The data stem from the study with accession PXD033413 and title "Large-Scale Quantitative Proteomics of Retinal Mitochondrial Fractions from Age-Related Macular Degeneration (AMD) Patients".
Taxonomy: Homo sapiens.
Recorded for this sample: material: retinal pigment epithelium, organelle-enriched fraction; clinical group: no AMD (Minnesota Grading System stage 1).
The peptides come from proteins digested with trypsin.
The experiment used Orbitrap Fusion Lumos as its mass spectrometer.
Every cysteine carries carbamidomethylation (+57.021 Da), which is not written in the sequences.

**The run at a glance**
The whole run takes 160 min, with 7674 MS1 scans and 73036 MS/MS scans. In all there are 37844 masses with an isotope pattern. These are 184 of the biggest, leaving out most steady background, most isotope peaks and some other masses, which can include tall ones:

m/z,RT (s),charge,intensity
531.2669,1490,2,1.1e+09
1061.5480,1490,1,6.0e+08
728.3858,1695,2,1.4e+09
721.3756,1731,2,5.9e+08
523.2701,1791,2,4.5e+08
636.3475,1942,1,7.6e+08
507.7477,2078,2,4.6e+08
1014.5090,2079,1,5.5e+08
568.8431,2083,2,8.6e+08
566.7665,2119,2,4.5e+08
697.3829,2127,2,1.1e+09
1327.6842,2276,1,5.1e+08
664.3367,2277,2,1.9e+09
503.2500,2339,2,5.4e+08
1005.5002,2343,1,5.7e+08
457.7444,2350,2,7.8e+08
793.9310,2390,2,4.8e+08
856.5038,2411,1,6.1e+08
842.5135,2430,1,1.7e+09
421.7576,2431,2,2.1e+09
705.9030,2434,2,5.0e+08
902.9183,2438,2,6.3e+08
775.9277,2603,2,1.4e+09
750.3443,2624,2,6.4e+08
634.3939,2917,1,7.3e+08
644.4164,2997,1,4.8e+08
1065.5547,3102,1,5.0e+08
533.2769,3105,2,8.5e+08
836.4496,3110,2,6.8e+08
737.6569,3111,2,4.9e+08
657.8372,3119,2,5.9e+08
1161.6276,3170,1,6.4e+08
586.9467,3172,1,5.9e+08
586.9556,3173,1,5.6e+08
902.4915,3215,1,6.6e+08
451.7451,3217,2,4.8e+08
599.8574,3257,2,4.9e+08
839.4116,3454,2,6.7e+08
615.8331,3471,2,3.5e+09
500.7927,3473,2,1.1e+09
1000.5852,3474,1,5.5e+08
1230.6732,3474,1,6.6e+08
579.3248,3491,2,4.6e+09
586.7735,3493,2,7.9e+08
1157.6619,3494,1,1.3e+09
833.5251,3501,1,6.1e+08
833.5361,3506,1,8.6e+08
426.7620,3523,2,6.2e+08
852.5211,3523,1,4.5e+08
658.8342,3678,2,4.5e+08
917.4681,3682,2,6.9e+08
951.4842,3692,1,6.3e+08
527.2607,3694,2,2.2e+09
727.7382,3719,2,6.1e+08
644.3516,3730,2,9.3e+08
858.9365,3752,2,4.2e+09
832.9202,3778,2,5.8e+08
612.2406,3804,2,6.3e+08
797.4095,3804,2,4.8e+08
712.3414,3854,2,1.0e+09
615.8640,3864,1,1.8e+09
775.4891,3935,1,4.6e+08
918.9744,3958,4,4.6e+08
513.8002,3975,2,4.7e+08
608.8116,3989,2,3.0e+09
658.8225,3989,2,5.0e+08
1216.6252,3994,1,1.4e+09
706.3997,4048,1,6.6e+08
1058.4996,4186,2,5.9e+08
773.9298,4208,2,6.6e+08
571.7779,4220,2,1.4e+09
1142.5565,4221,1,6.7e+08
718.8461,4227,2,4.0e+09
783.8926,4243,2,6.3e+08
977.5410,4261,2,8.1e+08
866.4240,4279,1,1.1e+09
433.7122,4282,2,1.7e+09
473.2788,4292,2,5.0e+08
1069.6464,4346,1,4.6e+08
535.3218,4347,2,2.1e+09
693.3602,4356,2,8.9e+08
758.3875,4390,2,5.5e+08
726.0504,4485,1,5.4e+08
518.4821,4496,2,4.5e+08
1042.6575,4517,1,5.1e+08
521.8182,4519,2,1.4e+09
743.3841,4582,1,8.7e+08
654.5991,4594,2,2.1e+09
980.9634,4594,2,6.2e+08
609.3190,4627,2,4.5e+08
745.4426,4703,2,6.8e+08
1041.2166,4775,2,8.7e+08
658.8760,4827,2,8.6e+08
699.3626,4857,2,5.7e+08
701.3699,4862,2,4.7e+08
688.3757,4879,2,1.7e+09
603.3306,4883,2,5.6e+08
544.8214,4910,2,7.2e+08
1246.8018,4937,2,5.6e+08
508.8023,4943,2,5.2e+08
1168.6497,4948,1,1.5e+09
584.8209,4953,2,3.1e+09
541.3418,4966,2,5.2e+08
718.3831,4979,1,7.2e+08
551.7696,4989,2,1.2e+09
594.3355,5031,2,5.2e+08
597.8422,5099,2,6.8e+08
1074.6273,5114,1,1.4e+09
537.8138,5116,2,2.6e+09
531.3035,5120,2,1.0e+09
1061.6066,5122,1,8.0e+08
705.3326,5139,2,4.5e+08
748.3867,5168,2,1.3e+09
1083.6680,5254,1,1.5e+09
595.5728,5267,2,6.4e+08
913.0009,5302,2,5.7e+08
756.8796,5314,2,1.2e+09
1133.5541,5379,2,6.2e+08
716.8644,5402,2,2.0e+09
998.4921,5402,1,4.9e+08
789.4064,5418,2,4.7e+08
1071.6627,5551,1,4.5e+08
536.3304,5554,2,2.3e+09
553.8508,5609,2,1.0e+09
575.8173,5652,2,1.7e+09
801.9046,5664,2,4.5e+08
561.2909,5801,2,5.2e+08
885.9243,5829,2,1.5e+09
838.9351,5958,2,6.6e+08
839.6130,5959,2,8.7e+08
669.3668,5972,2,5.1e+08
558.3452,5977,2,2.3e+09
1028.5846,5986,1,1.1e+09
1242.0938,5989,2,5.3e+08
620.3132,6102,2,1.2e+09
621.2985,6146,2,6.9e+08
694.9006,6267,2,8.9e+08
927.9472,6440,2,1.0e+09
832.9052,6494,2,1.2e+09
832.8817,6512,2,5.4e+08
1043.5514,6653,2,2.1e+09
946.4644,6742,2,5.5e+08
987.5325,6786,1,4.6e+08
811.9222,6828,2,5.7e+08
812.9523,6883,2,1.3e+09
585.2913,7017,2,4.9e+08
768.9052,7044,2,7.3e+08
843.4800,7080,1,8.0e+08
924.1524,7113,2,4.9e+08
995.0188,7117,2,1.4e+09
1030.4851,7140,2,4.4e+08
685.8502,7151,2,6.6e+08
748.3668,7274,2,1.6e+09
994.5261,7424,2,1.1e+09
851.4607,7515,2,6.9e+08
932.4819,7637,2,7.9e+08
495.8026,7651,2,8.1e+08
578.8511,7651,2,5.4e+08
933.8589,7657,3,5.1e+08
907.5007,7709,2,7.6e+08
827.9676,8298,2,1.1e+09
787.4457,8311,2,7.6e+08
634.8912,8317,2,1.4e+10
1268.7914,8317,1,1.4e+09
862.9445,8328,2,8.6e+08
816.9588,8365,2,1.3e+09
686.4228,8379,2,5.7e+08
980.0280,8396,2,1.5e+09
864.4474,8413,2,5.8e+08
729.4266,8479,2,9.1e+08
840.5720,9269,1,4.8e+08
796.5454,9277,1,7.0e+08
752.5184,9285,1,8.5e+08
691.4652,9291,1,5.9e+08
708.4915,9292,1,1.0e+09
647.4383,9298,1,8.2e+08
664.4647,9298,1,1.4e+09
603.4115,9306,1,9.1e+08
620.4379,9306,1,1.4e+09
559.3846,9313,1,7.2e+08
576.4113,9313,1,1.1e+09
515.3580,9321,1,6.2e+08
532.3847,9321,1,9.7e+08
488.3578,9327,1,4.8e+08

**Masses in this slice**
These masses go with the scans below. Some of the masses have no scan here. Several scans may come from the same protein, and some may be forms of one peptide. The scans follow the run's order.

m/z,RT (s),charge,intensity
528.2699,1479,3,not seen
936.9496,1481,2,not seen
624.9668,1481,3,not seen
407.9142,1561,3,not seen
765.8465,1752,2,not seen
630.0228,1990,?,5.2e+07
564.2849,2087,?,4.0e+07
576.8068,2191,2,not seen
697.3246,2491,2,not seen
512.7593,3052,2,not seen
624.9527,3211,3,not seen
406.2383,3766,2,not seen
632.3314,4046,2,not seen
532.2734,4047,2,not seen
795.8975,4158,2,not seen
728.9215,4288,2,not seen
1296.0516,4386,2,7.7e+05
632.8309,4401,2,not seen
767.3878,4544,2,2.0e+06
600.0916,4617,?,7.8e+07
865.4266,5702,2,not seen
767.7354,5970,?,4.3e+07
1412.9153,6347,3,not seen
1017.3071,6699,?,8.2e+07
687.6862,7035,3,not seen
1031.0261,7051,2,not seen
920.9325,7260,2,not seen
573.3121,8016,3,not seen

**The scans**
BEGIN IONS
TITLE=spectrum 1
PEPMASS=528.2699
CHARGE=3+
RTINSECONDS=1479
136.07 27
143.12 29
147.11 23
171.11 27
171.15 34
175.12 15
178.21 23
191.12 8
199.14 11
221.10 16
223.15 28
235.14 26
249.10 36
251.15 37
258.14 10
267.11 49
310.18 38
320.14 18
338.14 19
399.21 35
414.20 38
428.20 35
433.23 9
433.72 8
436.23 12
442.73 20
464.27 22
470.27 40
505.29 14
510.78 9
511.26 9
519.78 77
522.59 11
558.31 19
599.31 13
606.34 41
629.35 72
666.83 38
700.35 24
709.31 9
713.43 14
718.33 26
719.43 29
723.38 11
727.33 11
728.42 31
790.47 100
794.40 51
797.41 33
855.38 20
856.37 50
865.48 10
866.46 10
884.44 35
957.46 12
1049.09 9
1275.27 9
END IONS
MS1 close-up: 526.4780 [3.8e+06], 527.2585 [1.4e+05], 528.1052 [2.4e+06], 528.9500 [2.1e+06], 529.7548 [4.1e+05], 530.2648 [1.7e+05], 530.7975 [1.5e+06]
Peaks accounted for:
629.35	y5
666.83	y11++
251.15	b2
428.20	b7++
728.42	y6
223.15	a2
718.33	b6
855.38	b7
558.31	y4
175.12	y1
723.38	y12++
522.59	p-NH3+++
865.48	y7
Assignment: HLHDSQHVAVFHR
P(correct): 0.99
Other candidates: none
From: Palmitoyl thioesterase CPT1C (CPT1C, Q8TCG5)

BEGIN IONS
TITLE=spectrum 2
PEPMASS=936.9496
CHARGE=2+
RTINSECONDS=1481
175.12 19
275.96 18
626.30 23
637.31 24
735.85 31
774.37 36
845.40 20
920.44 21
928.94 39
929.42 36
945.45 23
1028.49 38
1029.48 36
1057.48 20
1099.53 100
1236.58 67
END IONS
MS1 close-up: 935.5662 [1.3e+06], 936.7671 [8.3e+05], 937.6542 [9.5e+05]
Peaks accounted for:
1099.53	y10
1236.58	y11
1028.49	y9
774.37	b6
735.85	y13++
637.31	b5
626.30	y5
845.40	b7
175.12	y1
Assignment: [Gln->pyro-Glu]-QKYPHHASAIMGHQER
P(correct): 0.90
Other candidates: none
From: Sickle tail protein homolog (KIAA1217, Q5T5P2)

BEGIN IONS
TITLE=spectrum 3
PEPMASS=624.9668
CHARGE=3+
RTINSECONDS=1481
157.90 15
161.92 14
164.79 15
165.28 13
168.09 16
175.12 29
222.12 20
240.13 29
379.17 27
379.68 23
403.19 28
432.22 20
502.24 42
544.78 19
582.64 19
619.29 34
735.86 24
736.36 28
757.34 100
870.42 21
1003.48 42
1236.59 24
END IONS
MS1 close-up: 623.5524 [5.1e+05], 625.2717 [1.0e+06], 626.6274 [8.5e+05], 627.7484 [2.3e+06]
The same neutral mass as scan 2, in a different charge state and at about the same time. Shared peaks include that scan's y1, y11 and y13++.
Peaks accounted for:
757.34	y6
1003.48	b9
502.24	b9++
619.29	p-NH3+++
175.12	y1
240.13	b2
403.19	b3
736.36	y13++ isotope
379.17	y6++
1236.59	y11
735.86	y13++
870.42	y7
432.22	y3
222.12	b2-H2O
Assignment: [Gln->pyro-Glu]-QKYPHHASAIMGHQER
P(correct): 0.90
Other candidates: none
From: Sickle tail protein homolog (KIAA1217, Q5T5P2)

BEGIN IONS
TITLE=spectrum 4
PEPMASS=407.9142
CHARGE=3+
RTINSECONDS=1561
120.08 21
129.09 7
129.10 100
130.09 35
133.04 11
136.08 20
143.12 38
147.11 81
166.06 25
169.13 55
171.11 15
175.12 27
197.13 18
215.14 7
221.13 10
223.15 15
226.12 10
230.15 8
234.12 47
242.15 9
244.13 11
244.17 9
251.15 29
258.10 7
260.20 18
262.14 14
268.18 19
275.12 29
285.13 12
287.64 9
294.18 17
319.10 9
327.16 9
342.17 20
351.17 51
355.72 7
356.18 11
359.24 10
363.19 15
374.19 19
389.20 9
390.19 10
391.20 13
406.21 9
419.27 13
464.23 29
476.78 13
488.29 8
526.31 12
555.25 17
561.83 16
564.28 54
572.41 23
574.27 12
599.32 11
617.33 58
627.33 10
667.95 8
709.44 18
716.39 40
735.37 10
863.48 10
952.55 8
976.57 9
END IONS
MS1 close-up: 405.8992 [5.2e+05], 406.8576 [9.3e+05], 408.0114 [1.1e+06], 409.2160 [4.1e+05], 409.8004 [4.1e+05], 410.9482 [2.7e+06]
Peaks accounted for:
129.10	y1-H2O
147.11	y1
143.12	a2
130.09	y1-NH3
260.20	y2
709.44	y6
561.83	y10++
171.11	b2
476.78	y8++
419.27	y7++
952.55	y8
Assignment: VAVDKHQALLK
P(correct): 0.99
Other candidates: none
From: Palmitoyl thioesterase CPT1C (CPT1C, Q8TCG5)

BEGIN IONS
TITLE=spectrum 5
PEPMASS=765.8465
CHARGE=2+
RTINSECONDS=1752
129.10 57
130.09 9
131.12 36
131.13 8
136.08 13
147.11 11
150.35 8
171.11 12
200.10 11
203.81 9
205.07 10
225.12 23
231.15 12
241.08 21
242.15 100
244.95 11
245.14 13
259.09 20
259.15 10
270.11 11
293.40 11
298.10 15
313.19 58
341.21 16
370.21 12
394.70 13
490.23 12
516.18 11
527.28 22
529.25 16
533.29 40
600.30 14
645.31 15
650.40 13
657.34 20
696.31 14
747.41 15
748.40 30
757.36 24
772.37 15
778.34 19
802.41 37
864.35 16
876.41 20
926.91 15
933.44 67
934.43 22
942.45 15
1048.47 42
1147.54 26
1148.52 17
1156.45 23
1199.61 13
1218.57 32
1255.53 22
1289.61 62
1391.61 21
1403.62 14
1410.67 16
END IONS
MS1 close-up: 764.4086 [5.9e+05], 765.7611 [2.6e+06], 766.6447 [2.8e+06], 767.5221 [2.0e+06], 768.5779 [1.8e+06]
Peaks accounted for:
129.10	y1-H2O
1156.45	y9
1255.53	y10
864.35	y7
136.08	immonium Y
490.23	y4
147.11	y1
259.15	b2-NH3
130.09	y1-NH3
Assignment: KFVEYCDVNNDK
P(correct): 0.90
Other candidates: none
From: SPARC-related modular calcium-binding protein 2 (SMOC2, Q9H3U7)
Probable co-eluting peptide: LQAAVDGPMDKKEE (2+, m/z 765.88): b2 242.15, b3 313.19, y4 533.29, y7 876.41, y9 1048.47, y10 1147.54, y11 1218.57, y12 1289.61

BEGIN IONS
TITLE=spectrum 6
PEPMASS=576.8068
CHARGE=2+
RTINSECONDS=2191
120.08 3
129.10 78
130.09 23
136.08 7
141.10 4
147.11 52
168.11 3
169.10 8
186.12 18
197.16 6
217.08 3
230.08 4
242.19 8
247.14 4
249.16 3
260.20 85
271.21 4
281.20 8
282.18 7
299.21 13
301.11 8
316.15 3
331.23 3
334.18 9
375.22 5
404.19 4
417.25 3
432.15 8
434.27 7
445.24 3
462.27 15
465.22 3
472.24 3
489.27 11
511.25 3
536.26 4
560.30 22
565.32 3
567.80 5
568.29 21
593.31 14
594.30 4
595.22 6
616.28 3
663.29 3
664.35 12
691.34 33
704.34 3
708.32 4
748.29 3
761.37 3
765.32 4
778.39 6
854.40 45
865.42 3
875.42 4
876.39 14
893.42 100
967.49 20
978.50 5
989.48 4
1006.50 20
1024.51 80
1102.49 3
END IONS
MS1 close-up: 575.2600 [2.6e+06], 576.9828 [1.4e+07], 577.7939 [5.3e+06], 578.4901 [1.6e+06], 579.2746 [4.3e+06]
Peaks accounted for:
893.42	b8
260.20	y2
1024.51	y9
129.10	y1-H2O
147.11	y1
854.40	y7
691.34	y6
130.09	y1-NH3
560.30	y5
568.29	p-NH3++
1006.50	b9
967.49	y8
186.12	b2
462.27	b4
876.39	b8-NH3
593.31	b5
299.21	b3
664.35	b6
489.27	y4
334.18	internal GLY
432.15	internal MAND
281.20	b3-H2O
242.19	y2-H2O
169.10	b2-NH3
301.11	internal AND
136.08	immonium Y
282.18	b3-NH3
434.27	a4
778.39	b7
567.80	p-H2O++
375.22	y3
978.50	a9
989.48	b9-NH3
271.21	a3
230.08	internal ND
168.11	b2-H2O
465.22	internal GLYM
761.37	b7-NH3
472.24	y4-NH3
445.24	b4-NH3
865.42	a8
565.32	a5
Assignment: KGLYMANDLK
P(correct): 0.99
Other candidates: none
From: Glutathione S-transferase kappa 1 (GSTK1, Q9Y2Q3)

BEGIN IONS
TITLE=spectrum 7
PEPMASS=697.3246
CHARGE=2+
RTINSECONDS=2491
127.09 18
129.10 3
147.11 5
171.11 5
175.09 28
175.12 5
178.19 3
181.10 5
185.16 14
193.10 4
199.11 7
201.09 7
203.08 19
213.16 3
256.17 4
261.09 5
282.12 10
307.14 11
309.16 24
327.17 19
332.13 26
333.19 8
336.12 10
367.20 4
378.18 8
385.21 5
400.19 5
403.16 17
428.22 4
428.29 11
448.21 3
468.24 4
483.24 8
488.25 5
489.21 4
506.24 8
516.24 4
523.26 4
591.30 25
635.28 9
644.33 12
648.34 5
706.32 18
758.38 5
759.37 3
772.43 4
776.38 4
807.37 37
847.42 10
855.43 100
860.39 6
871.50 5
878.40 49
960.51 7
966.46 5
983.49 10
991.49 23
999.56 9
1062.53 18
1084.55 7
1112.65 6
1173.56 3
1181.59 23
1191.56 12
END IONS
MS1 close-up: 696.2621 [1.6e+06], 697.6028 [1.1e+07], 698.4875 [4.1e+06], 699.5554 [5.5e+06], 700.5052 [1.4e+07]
Peaks accounted for:
878.40	y8
807.37	y7
175.09	a2
332.13	b3
991.49	y9
203.08	b2
1062.53	y10
706.32	y6
403.16	b4
1191.56	y11
307.14	y2
635.28	y5
506.24	y4
378.18	y3
201.09	internal EA
860.39	y8-H2O
385.21	internal EALA
488.25	a5
147.11	y1
261.09	internal ME
516.24	b5
523.26	y10-NH3++
489.21	y4-NH3
256.17	internal ALA
759.37	b8
1173.56	y11-H2O
129.10	y1-H2O
Assignment: AMEALATAEQACK
P(correct): 0.99
Other candidates: none
From: Ribosome-binding protein 1 (RRBP1, Q9P2E9)
Probable co-eluting peptide: VLPTQPNPVDASR (2+, m/z 697.37): y1 175.12, b2 213.16, y3 333.19, y4 448.21, y6 644.33, y7 758.38, y8 855.43, y9 983.49, y11 1181.59

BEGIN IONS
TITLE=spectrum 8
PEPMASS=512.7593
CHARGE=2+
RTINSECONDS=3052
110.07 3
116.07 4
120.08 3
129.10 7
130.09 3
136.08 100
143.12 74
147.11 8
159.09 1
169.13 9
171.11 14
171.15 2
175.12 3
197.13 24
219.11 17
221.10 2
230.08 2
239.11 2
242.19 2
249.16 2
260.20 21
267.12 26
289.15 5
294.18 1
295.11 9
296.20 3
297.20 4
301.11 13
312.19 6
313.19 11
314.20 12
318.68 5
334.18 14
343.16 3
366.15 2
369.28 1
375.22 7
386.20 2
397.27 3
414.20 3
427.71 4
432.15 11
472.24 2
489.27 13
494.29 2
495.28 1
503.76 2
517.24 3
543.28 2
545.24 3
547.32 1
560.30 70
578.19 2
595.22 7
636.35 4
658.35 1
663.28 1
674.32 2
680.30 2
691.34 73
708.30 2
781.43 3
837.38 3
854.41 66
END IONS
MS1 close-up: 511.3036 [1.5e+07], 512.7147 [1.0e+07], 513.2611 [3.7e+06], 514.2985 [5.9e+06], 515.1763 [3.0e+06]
Compared with scan 6, this peptide measures about 128.09 Da lighter. Recurring here: scan 6's y1, y2, y3, y4, y5, y6 and y7. Moved by the same mass: that scan's b3 to 171.11 (b2 here), b4 to 334.18 (b3 here).
Peaks accounted for:
136.08	immonium Y
143.12	a2
691.34	y6
560.30	y5
854.41	y7
267.12	internal YM-CO
260.20	y2
334.18	b3
171.11	b2
301.11	internal AND
489.27	y4
432.15	internal MAND
295.11	internal YM
147.11	y1
375.22	y3
129.10	y1-H2O
427.71	y7++
414.20	internal ANDL
130.09	y1-NH3
343.16	internal NDL
837.38	y7-NH3
242.19	y2-H2O
472.24	y4-NH3
230.08	internal ND
543.28	y5-NH3
366.15	internal YMA
503.76	p-H2O++
674.32	y6-NH3
Assignment: GLYMANDLK
P(correct): 0.99
Other candidates: none
From: Glutathione S-transferase kappa 1 (GSTK1, Q9Y2Q3)

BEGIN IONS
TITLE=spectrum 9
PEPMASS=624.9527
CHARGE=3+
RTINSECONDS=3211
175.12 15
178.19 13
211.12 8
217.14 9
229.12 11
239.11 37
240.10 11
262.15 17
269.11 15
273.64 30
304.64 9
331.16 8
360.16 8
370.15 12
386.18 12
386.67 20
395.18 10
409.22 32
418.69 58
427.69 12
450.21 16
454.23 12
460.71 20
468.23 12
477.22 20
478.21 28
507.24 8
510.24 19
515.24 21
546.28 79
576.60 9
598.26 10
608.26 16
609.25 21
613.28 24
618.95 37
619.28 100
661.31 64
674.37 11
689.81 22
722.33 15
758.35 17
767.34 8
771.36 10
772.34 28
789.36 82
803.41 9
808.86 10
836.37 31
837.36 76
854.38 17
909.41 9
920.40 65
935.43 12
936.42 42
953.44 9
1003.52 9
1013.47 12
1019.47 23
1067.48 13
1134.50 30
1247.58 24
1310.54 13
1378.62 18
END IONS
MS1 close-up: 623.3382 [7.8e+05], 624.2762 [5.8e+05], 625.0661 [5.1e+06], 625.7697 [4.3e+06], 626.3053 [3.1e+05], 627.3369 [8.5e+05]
Peaks accounted for:
619.28	p-NH3+++
789.36	y6
546.28	y4
837.36	b7-NH3
920.40	y7
661.31	y5
418.69	b7-H2O++
936.42	b8-NH3
618.95	p-H2O+++
239.11	b2-H2O
409.22	y3
836.37	b7-H2O
1134.50	y9
273.64	y4++
772.34	y6-NH3
478.21	b4-NH3
1247.58	y10
1019.47	y8
689.81	y11++
609.25	b5-NH3
460.71	y7++
477.22	b8++
386.67	y6-NH3++
510.24	y8++
1378.62	y11
758.35	y12++
854.38	b7
262.15	y2
608.26	b5-H2O
175.12	y1
722.33	b6-NH3
269.11	internal HM
1310.54	b11-NH3
370.15	internal THM
468.23	b8-H2O++
386.18	y6-H2O++
935.43	b8-H2O
427.69	b7++
240.10	b2-NH3
229.12	internal LD
395.18	y6++
808.86	y13++
598.26	b10-NH3++
771.36	y6-H2O
304.64	b5-H2O++
953.44	b8
331.16	y5++
360.16	internal MLD
Assignment: QQTHMLDVMQDHFSR
P(correct): 0.99
Other candidates: none
From: Clusterin (CLU, P10909)

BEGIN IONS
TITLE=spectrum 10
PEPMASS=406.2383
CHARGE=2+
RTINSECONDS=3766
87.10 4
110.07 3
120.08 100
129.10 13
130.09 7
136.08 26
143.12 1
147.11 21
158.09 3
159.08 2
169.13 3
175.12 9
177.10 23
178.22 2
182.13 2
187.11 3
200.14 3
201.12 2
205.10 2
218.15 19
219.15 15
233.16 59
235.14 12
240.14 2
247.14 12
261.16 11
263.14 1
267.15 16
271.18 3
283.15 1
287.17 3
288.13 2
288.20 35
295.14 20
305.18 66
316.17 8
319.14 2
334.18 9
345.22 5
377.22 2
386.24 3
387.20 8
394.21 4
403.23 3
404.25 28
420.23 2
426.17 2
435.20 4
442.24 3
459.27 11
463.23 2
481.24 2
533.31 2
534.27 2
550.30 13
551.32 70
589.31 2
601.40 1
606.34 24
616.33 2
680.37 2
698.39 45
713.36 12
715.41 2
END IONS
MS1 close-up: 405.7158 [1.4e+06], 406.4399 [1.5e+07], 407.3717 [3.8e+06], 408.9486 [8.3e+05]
Peaks accounted for:
120.08	immonium F
551.32	y5
305.18	y3
233.16	a2
698.39	y6
404.25	y4
147.11	y1
295.14	internal FF
218.15	y2
267.15	internal FF-CO
219.15	internal FV-CO
129.10	y1-H2O
247.14	internal FV
261.16	b2
334.18	internal FVS
316.17	internal FVS-H2O
130.09	y1-NH3
394.21	internal FFV
200.14	y2-H2O
287.17	y3-H2O
386.24	y4-H2O
187.11	internal VS
481.24	internal FFVS
533.31	y5-H2O
159.08	internal SA
201.12	y2-NH3
680.37	y6-H2O
Assignment: IFFVSAK
P(correct): 0.99
Other candidates: none
From: Mitofusin-2 (MFN2, O95140) (or a close relative)

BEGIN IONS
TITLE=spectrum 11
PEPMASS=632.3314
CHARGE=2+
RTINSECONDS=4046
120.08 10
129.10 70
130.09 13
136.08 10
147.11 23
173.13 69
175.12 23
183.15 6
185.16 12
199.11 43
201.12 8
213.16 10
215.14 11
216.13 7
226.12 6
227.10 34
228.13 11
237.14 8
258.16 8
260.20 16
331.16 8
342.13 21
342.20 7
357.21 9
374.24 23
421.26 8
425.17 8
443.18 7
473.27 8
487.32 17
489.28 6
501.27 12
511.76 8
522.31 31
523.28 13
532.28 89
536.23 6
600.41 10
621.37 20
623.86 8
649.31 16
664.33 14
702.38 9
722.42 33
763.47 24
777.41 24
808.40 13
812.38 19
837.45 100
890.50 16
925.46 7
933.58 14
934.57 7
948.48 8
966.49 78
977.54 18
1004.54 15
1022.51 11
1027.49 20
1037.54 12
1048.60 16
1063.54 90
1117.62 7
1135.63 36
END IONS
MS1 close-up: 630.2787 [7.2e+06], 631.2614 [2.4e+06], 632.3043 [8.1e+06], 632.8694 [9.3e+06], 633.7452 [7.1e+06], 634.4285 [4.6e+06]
Peaks accounted for:
837.45	y7
1063.54	y9
532.28	y9++
966.49	y8
173.13	a2
199.11	internal PE-CO
227.10	internal PE
722.42	y6
522.31	y4
175.12	y1
342.13	internal PED
621.37	y5
523.28	y9-H2O++
120.08	immonium F
201.12	b2
421.26	y3
948.48	y8-H2O
443.18	internal PEDT
Assignment: SIPEDTVTFVR
P(correct): 0.99
Other candidates: none
From: Sterol 26-hydroxylase, mitochondrial (CYP27A1, Q02318)
Probable co-eluting peptide: KSDGIYIINLK (2+, m/z 632.37): y1 147.11, b2 216.13, y2 260.20, b3 331.16, y3 374.24, y4 487.32, b5 501.27, y5 600.41, b6 664.33, y6 763.47, b7 777.41, b8 890.50, y8 933.58, b9 1004.54, b10 1117.62, y10 1135.63

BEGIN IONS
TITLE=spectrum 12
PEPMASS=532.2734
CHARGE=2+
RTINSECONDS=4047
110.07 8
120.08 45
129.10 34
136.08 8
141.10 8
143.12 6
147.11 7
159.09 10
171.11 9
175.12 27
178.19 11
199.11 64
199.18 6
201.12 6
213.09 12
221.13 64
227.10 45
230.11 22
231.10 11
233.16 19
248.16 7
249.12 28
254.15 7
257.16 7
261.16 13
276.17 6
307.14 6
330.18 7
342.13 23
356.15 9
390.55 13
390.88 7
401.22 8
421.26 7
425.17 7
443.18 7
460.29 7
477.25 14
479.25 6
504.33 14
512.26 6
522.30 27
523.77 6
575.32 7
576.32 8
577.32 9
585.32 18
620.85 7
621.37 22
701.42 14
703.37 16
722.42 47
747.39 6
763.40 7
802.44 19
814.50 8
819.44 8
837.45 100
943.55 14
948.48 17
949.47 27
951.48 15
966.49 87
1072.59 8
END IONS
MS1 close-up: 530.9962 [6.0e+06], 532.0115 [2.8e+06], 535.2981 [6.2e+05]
Against scan 11, the neutral mass is about 200.12 Da lighter. Shared peaks include that scan's y1, y3, y4, y5, y6, y7 and y8.
Peaks accounted for:
837.45	y7
966.49	y8
199.11	a2
221.13	internal TF-CO
722.42	y6
120.08	immonium F
227.10	b2
249.12	internal TF
522.30	y4
175.12	y1
342.13	b3
621.37	y5
948.48	y8-H2O
819.44	y7-H2O
257.16	y2-NH3
421.26	y3
443.18	b4
425.17	b4-H2O
201.12	internal TV
Assignment: PEDTVTFVR
P(correct): 0.99
Other candidates: none
From: Sterol 26-hydroxylase, mitochondrial (CYP27A1, Q02318)

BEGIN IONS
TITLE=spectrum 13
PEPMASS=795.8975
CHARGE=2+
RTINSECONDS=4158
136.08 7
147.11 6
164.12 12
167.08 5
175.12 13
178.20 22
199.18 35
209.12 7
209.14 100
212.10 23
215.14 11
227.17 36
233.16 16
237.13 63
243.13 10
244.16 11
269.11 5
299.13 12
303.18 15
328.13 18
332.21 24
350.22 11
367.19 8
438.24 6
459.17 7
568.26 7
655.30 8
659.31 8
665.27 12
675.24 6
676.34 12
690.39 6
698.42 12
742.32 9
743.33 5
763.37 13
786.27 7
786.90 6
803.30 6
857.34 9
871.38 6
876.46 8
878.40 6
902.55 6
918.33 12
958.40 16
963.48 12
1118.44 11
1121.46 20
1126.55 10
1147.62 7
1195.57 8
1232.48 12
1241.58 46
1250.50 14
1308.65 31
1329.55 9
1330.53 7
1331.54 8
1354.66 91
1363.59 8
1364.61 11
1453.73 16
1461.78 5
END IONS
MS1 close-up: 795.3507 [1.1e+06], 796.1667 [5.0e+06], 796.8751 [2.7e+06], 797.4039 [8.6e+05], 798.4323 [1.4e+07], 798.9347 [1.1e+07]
Peaks accounted for:
209.14	a2
1354.66	y11
237.13	b2
1241.58	y10
332.21	b3-H2O
1453.73	y12
303.18	y2
175.12	y1
763.37	y6
963.48	y8
676.34	y5
350.22	b3
1126.55	y9
659.31	y5-NH3
876.46	y7
136.08	immonium Y
786.90	p-H2O++
Assignment: HVIS[Formyl]YSLSPFEQR
P(correct): 0.90
Other candidates: none
From: Cytochrome b-c1 complex subunit 8 (UQCRQ, O14949)

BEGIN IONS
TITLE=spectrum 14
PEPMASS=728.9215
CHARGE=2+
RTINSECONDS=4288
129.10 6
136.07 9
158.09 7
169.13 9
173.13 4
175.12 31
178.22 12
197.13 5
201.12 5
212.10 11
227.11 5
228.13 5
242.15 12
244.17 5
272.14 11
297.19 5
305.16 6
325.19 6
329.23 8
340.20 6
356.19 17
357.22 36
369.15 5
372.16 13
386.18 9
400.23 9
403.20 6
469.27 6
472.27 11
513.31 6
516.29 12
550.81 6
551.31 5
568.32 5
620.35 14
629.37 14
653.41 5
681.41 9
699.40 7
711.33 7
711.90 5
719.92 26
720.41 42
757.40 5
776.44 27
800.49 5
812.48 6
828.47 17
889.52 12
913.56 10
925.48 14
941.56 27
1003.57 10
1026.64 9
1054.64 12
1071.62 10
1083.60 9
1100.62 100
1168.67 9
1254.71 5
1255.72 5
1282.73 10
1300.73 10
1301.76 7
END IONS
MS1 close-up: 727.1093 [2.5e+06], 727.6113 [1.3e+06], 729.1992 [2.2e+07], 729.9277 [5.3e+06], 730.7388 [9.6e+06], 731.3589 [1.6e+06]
Peaks accounted for:
1100.62	y9
720.41	p-NH3++
357.22	b3
175.12	y1
941.56	b8
776.44	y6
719.92	p-H2O++
828.47	b7
629.37	y5
620.35	y10-NH3++
1054.64	b9
889.52	y7
516.29	y4
272.14	y2-NH3
212.10	internal PN
913.56	a8
1003.57	y8
1282.73	b11
1026.64	a9
681.41	b6
386.18	y3-NH3
1083.60	y9-NH3
1168.67	b10
329.23	a3
158.09	y1-NH3
550.81	y9++
340.20	b3-NH3
325.19	internal PNI
403.20	y3
201.12	b2
568.32	b5
228.13	internal NI
653.41	a6
173.13	a2
Assignment: LSRPNIFILNNR
P(correct): 0.99
Other candidates: none
From: Mitofusin-2 (MFN2, O95140)

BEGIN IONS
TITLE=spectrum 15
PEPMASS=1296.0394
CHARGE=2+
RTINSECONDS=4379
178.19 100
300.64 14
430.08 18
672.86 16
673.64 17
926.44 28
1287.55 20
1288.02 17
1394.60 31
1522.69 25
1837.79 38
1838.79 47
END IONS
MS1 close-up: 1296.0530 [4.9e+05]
Peaks accounted for:
1838.79	y15 isotope
1837.79	y15
1394.60	y11
926.44	y7
1522.69	y12
1287.55	p-NH3++
Assignment: SASAYCNPSMQAEMHMEQSLYR
P(correct): 0.60
Other candidates: none of these (prob. 0.40)
From: Sickle tail protein homolog (KIAA1217, Q5T5P2), if the peptide is right

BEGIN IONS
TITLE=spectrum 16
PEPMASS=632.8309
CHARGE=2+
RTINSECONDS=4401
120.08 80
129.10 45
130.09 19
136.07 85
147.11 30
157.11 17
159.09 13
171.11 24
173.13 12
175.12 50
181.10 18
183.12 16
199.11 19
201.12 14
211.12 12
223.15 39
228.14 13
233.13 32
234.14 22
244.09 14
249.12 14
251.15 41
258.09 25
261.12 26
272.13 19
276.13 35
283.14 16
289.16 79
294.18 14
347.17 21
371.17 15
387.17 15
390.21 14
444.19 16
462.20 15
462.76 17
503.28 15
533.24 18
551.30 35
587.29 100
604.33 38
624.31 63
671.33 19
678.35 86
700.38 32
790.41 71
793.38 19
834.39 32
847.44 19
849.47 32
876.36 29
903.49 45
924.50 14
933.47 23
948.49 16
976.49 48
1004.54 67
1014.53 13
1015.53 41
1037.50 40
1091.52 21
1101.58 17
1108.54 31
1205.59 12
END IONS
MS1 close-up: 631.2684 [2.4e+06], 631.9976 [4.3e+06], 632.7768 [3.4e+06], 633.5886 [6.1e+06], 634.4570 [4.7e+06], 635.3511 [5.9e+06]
Peaks accounted for:
136.07	immonium Y
790.41	y6
1004.54	y8
624.31	p-NH3++
903.49	y7
129.10	y1-H2O
604.33	y5
551.30	y9++
233.13	a2
147.11	y1
261.12	b2
130.09	y1-NH3
1101.58	y9
503.28	y4
159.09	immonium W
Assignment: YPTLWTEQVK
P(correct): 0.99
Other candidates: none
From: SPARC-related modular calcium-binding protein 2 (SMOC2, Q9H3U7)
Probable co-eluting peptide: RAPFDLFENR (2+, m/z 632.82): y1 175.12, b2 228.14, y2 289.16, b5 587.29, y5 678.35, b6 700.38, y6 793.38, b7 847.44, b8 976.49, y8 1037.50, y9 1108.54

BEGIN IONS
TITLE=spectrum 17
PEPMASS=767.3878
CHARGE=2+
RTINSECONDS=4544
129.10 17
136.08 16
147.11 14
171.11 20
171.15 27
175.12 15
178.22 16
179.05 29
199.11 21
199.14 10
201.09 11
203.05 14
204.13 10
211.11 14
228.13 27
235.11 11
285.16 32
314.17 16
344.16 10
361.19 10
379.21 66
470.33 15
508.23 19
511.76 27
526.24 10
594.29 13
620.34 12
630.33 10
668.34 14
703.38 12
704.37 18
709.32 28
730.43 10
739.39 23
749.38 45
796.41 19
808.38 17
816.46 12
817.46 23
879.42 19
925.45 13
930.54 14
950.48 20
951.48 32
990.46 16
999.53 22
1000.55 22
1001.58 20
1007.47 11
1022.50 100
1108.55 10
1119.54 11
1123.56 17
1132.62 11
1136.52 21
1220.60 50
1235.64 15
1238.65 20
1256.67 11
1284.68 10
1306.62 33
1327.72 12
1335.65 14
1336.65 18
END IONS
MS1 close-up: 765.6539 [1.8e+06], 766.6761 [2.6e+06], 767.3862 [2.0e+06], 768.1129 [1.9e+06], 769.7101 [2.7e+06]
Peaks accounted for:
1022.50	y8
1220.60	y10
511.76	y8++
171.15	a2
796.41	y6
1123.56	y9
314.17	b3
175.12	y1
668.34	y5
1335.65	y11
925.45	y7
199.14	b2
Assignment: VVDPTPEQFQAFR
P(correct): 0.99
Other candidates: none
From: RAF proto-oncogene serine/threonine-protein kinase (RAF1, P04049)

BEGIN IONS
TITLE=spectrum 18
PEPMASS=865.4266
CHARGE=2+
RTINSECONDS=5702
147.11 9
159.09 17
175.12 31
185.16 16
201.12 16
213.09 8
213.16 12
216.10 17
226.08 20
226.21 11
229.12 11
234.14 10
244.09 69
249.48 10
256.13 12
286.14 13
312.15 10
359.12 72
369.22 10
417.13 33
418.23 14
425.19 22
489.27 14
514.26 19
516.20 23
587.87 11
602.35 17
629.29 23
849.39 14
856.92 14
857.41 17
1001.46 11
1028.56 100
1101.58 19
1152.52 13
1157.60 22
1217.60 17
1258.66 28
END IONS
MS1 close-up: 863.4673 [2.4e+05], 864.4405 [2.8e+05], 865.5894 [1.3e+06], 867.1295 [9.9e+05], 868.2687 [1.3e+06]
Peaks accounted for:
1028.56	y10
359.12	b3
244.09	b2
1258.66	y12
1157.60	y11
226.08	b2-H2O
216.10	a2
857.41	p-NH3++ isotope
602.35	y6
201.12	internal SI
856.92	p-NH3++
418.23	y4
489.27	y5
229.12	internal DI
147.11	y1
Assignment: NEDITEPQ[Deamidated]SILAAAEK
P(correct): 0.95
Other candidates: none
From: Glutathione S-transferase kappa 1 (GSTK1, Q9Y2Q3)

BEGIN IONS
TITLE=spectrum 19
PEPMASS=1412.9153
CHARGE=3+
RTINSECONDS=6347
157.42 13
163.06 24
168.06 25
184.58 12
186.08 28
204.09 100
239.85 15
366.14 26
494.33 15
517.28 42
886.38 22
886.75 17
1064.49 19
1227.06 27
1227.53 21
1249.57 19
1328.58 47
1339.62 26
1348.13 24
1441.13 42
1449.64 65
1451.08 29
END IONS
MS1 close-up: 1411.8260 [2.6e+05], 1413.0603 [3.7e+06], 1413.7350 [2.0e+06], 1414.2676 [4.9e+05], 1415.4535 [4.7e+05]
Peaks accounted for: nothing assigned
Assignment: unidentified

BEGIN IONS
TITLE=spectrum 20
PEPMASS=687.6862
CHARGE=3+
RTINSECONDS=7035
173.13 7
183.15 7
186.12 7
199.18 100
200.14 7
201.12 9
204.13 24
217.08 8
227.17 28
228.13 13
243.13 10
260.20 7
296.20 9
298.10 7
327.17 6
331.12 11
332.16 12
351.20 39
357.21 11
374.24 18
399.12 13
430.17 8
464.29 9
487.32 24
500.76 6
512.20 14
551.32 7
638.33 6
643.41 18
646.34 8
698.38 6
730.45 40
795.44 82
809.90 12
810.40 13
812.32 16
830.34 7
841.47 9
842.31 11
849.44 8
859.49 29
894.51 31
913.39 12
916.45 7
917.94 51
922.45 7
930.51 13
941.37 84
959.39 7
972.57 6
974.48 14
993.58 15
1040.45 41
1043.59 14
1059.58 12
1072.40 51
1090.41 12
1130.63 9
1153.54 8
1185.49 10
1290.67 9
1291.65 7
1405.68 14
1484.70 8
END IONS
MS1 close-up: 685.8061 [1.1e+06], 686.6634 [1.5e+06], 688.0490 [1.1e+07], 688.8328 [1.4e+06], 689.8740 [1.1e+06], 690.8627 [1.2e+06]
Peaks accounted for:
199.18	a2
795.44	y7
917.94	y16++
351.20	y3
894.51	y8
227.17	b2
204.13	y2
993.58	y9
974.48	y17++
1405.68	y12
810.40	y14++ isotope
809.90	y14++
332.16	internal PFS
331.12	internal SEN
296.20	b3-H2O
464.29	y4
1290.67	y11
1130.63	y10
201.12	internal LS
217.08	internal SE
551.32	y5
298.10	internal CH
186.12	y2-H2O
173.13	internal LS-CO
698.38	y6
Assignment: ILSENVDCHVVPFSLFGK
P(correct): 0.99
Other candidates: none
From: Palmitoyl thioesterase CPT1C (CPT1C, Q8TCG5)

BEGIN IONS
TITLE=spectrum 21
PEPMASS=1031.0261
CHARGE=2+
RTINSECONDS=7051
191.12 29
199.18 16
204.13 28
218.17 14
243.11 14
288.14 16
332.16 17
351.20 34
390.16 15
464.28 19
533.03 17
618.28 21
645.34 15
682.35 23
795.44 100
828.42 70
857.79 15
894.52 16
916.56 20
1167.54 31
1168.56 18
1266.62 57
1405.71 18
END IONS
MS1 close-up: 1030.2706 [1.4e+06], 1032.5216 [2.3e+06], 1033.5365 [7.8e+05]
Same neutral mass as scan 20, at another charge and at about the same time. Recurring here: that scan's y2, y3, y4, y7, y8 and y12.
Peaks accounted for:
795.44	y7
1266.62	b11
351.20	y3
1167.54	b10
204.13	y2
464.28	y4
1405.71	y12
332.16	internal PFS
894.52	y8
199.18	a2
Assignment: ILSENVDCHVVPFSLFGK
P(correct): 0.90
Other candidates: none
From: Palmitoyl thioesterase CPT1C (CPT1C, Q8TCG5)

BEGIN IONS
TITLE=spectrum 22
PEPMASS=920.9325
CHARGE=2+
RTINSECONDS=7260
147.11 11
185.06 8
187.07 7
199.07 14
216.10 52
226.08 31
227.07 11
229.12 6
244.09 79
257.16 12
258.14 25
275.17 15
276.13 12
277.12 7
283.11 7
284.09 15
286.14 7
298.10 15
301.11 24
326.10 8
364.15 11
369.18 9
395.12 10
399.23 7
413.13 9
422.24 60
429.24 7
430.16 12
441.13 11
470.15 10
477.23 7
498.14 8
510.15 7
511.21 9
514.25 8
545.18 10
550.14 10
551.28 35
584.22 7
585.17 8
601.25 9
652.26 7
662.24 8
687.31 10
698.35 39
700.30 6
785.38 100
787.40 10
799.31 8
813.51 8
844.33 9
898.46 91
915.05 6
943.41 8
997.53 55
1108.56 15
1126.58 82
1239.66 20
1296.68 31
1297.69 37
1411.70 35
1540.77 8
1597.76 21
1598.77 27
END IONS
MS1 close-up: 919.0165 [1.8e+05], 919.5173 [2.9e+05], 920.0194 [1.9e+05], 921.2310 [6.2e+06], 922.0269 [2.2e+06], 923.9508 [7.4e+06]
Peaks accounted for:
785.38	y6
898.46	y7
1126.58	y9
244.09	b2
422.24	y3
997.53	y8
216.10	a2
698.35	y5
1297.69	y11 isotope
551.28	y4
1411.70	y12
226.08	b2-H2O
1296.68	y11
1598.77	y14 isotope
258.14	y2-NH3
301.11	b3
1597.76	y14
1239.66	y10
275.17	y2
1108.56	y9-H2O
284.09	b3-NH3
430.16	b4
276.13	internal FQ
257.16	y2-H2O
227.07	b2-NH3
147.11	y1
364.15	internal SFE
545.18	b5
844.33	b8
511.21	internal SFEF
413.13	b4-NH3
585.17	b6-NH3
283.11	b3-H2O
187.07	internal EG
399.23	internal GLEV
277.12	internal FE
477.23	internal LSFE
286.14	internal DGL
229.12	internal EV
Assignment: NEGEDGLEVLSFEFQK
P(correct): 0.99
Other candidates: none
From: Endoplasmic reticulum transmembrane helix translocase (ATP13A1, Q9HD20)

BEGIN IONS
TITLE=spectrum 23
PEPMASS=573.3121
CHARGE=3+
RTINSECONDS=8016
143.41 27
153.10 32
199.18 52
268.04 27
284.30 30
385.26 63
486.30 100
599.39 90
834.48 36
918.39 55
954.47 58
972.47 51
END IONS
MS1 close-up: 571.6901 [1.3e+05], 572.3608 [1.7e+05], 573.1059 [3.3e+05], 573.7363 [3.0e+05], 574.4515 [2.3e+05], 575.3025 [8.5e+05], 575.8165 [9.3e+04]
Peaks accounted for:
486.30	y4
599.39	y5
385.26	y3
954.47	b9-H2O
972.47	b9
Assignment: DFIHTASISFLTPLR
P(correct): 0.90
Other candidates: none
From: Endophilin-B2 (SH3GLB2, Q9NR46)

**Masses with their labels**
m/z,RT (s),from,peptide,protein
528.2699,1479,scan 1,HLHDSQHVAVFHR,CPT1C
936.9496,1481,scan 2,[Gln->pyro-Glu]-QKYPHHASAIMGHQER,KIAA1217
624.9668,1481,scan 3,[Gln->pyro-Glu]-QKYPHHASAIMGHQER,KIAA1217
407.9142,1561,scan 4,VAVDKHQALLK,CPT1C
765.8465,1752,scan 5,KFVEYCDVNNDK,SMOC2
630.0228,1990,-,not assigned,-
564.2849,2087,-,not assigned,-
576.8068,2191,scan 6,KGLYMANDLK,GSTK1
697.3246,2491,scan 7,AMEALATAEQACK,RRBP1
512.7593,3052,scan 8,GLYMANDLK,GSTK1
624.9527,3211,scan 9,QQTHMLDVMQDHFSR,CLU
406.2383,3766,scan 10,IFFVSAK,MFN2 (or a close relative)
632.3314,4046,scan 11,SIPEDTVTFVR,CYP27A1
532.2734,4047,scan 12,PEDTVTFVR,CYP27A1
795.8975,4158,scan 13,HVIS[Formyl]YSLSPFEQR,UQCRQ
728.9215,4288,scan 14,LSRPNIFILNNR,MFN2
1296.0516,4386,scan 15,SASAYCNPSMQAEMHMEQSLYR (uncertain),"KIAA1217, if the peptide is right"
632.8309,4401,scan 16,YPTLWTEQVK,SMOC2
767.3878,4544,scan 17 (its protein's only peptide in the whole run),VVDPTPEQFQAFR,RAF1 (rests on one peptide)
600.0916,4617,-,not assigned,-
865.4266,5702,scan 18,NEDITEPQ[Deamidated]SILAAAEK,GSTK1
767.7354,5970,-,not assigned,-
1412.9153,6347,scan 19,not assigned,-
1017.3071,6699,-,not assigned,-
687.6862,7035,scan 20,ILSENVDCHVVPFSLFGK,CPT1C
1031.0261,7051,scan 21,ILSENVDCHVVPFSLFGK,CPT1C
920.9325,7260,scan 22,NEGEDGLEVLSFEFQK,ATP13A1
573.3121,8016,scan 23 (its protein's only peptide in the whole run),DFIHTASISFLTPLR,SH3GLB2 (rests on one peptide)

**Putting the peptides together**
- Scans 1, 4, 20 and 21: 3 peptides of Palmitoyl thioesterase CPT1C (CPT1C, Q8TCG5). These scans cover residues 326-338, 536-553 and 632-642 of its 803 residues.
- Scans 5 and 16: 2 peptides of SPARC-related modular calcium-binding protein 2 (SMOC2, Q9H3U7). These scans cover residues 193-202 and 391-402 of its 446 residues.
- Scans 6, 8 and 18: 3 peptides of Glutathione S-transferase kappa 1 (GSTK1, Q9Y2Q3). These scans cover residues 62-71 and 129-144 of its 226 residues.
- Scans 10 and 14: 2 peptides of Mitofusin-2 (MFN2, O95140). These scans cover residues 248-259 and 301-307 of its 757 residues. 1 of the peptides could also come from a close relative.
- Scans 11 and 12: 2 peptides of Sterol 26-hydroxylase, mitochondrial (CYP27A1, Q02318). These scans cover residues 232-242 of its 531 residues.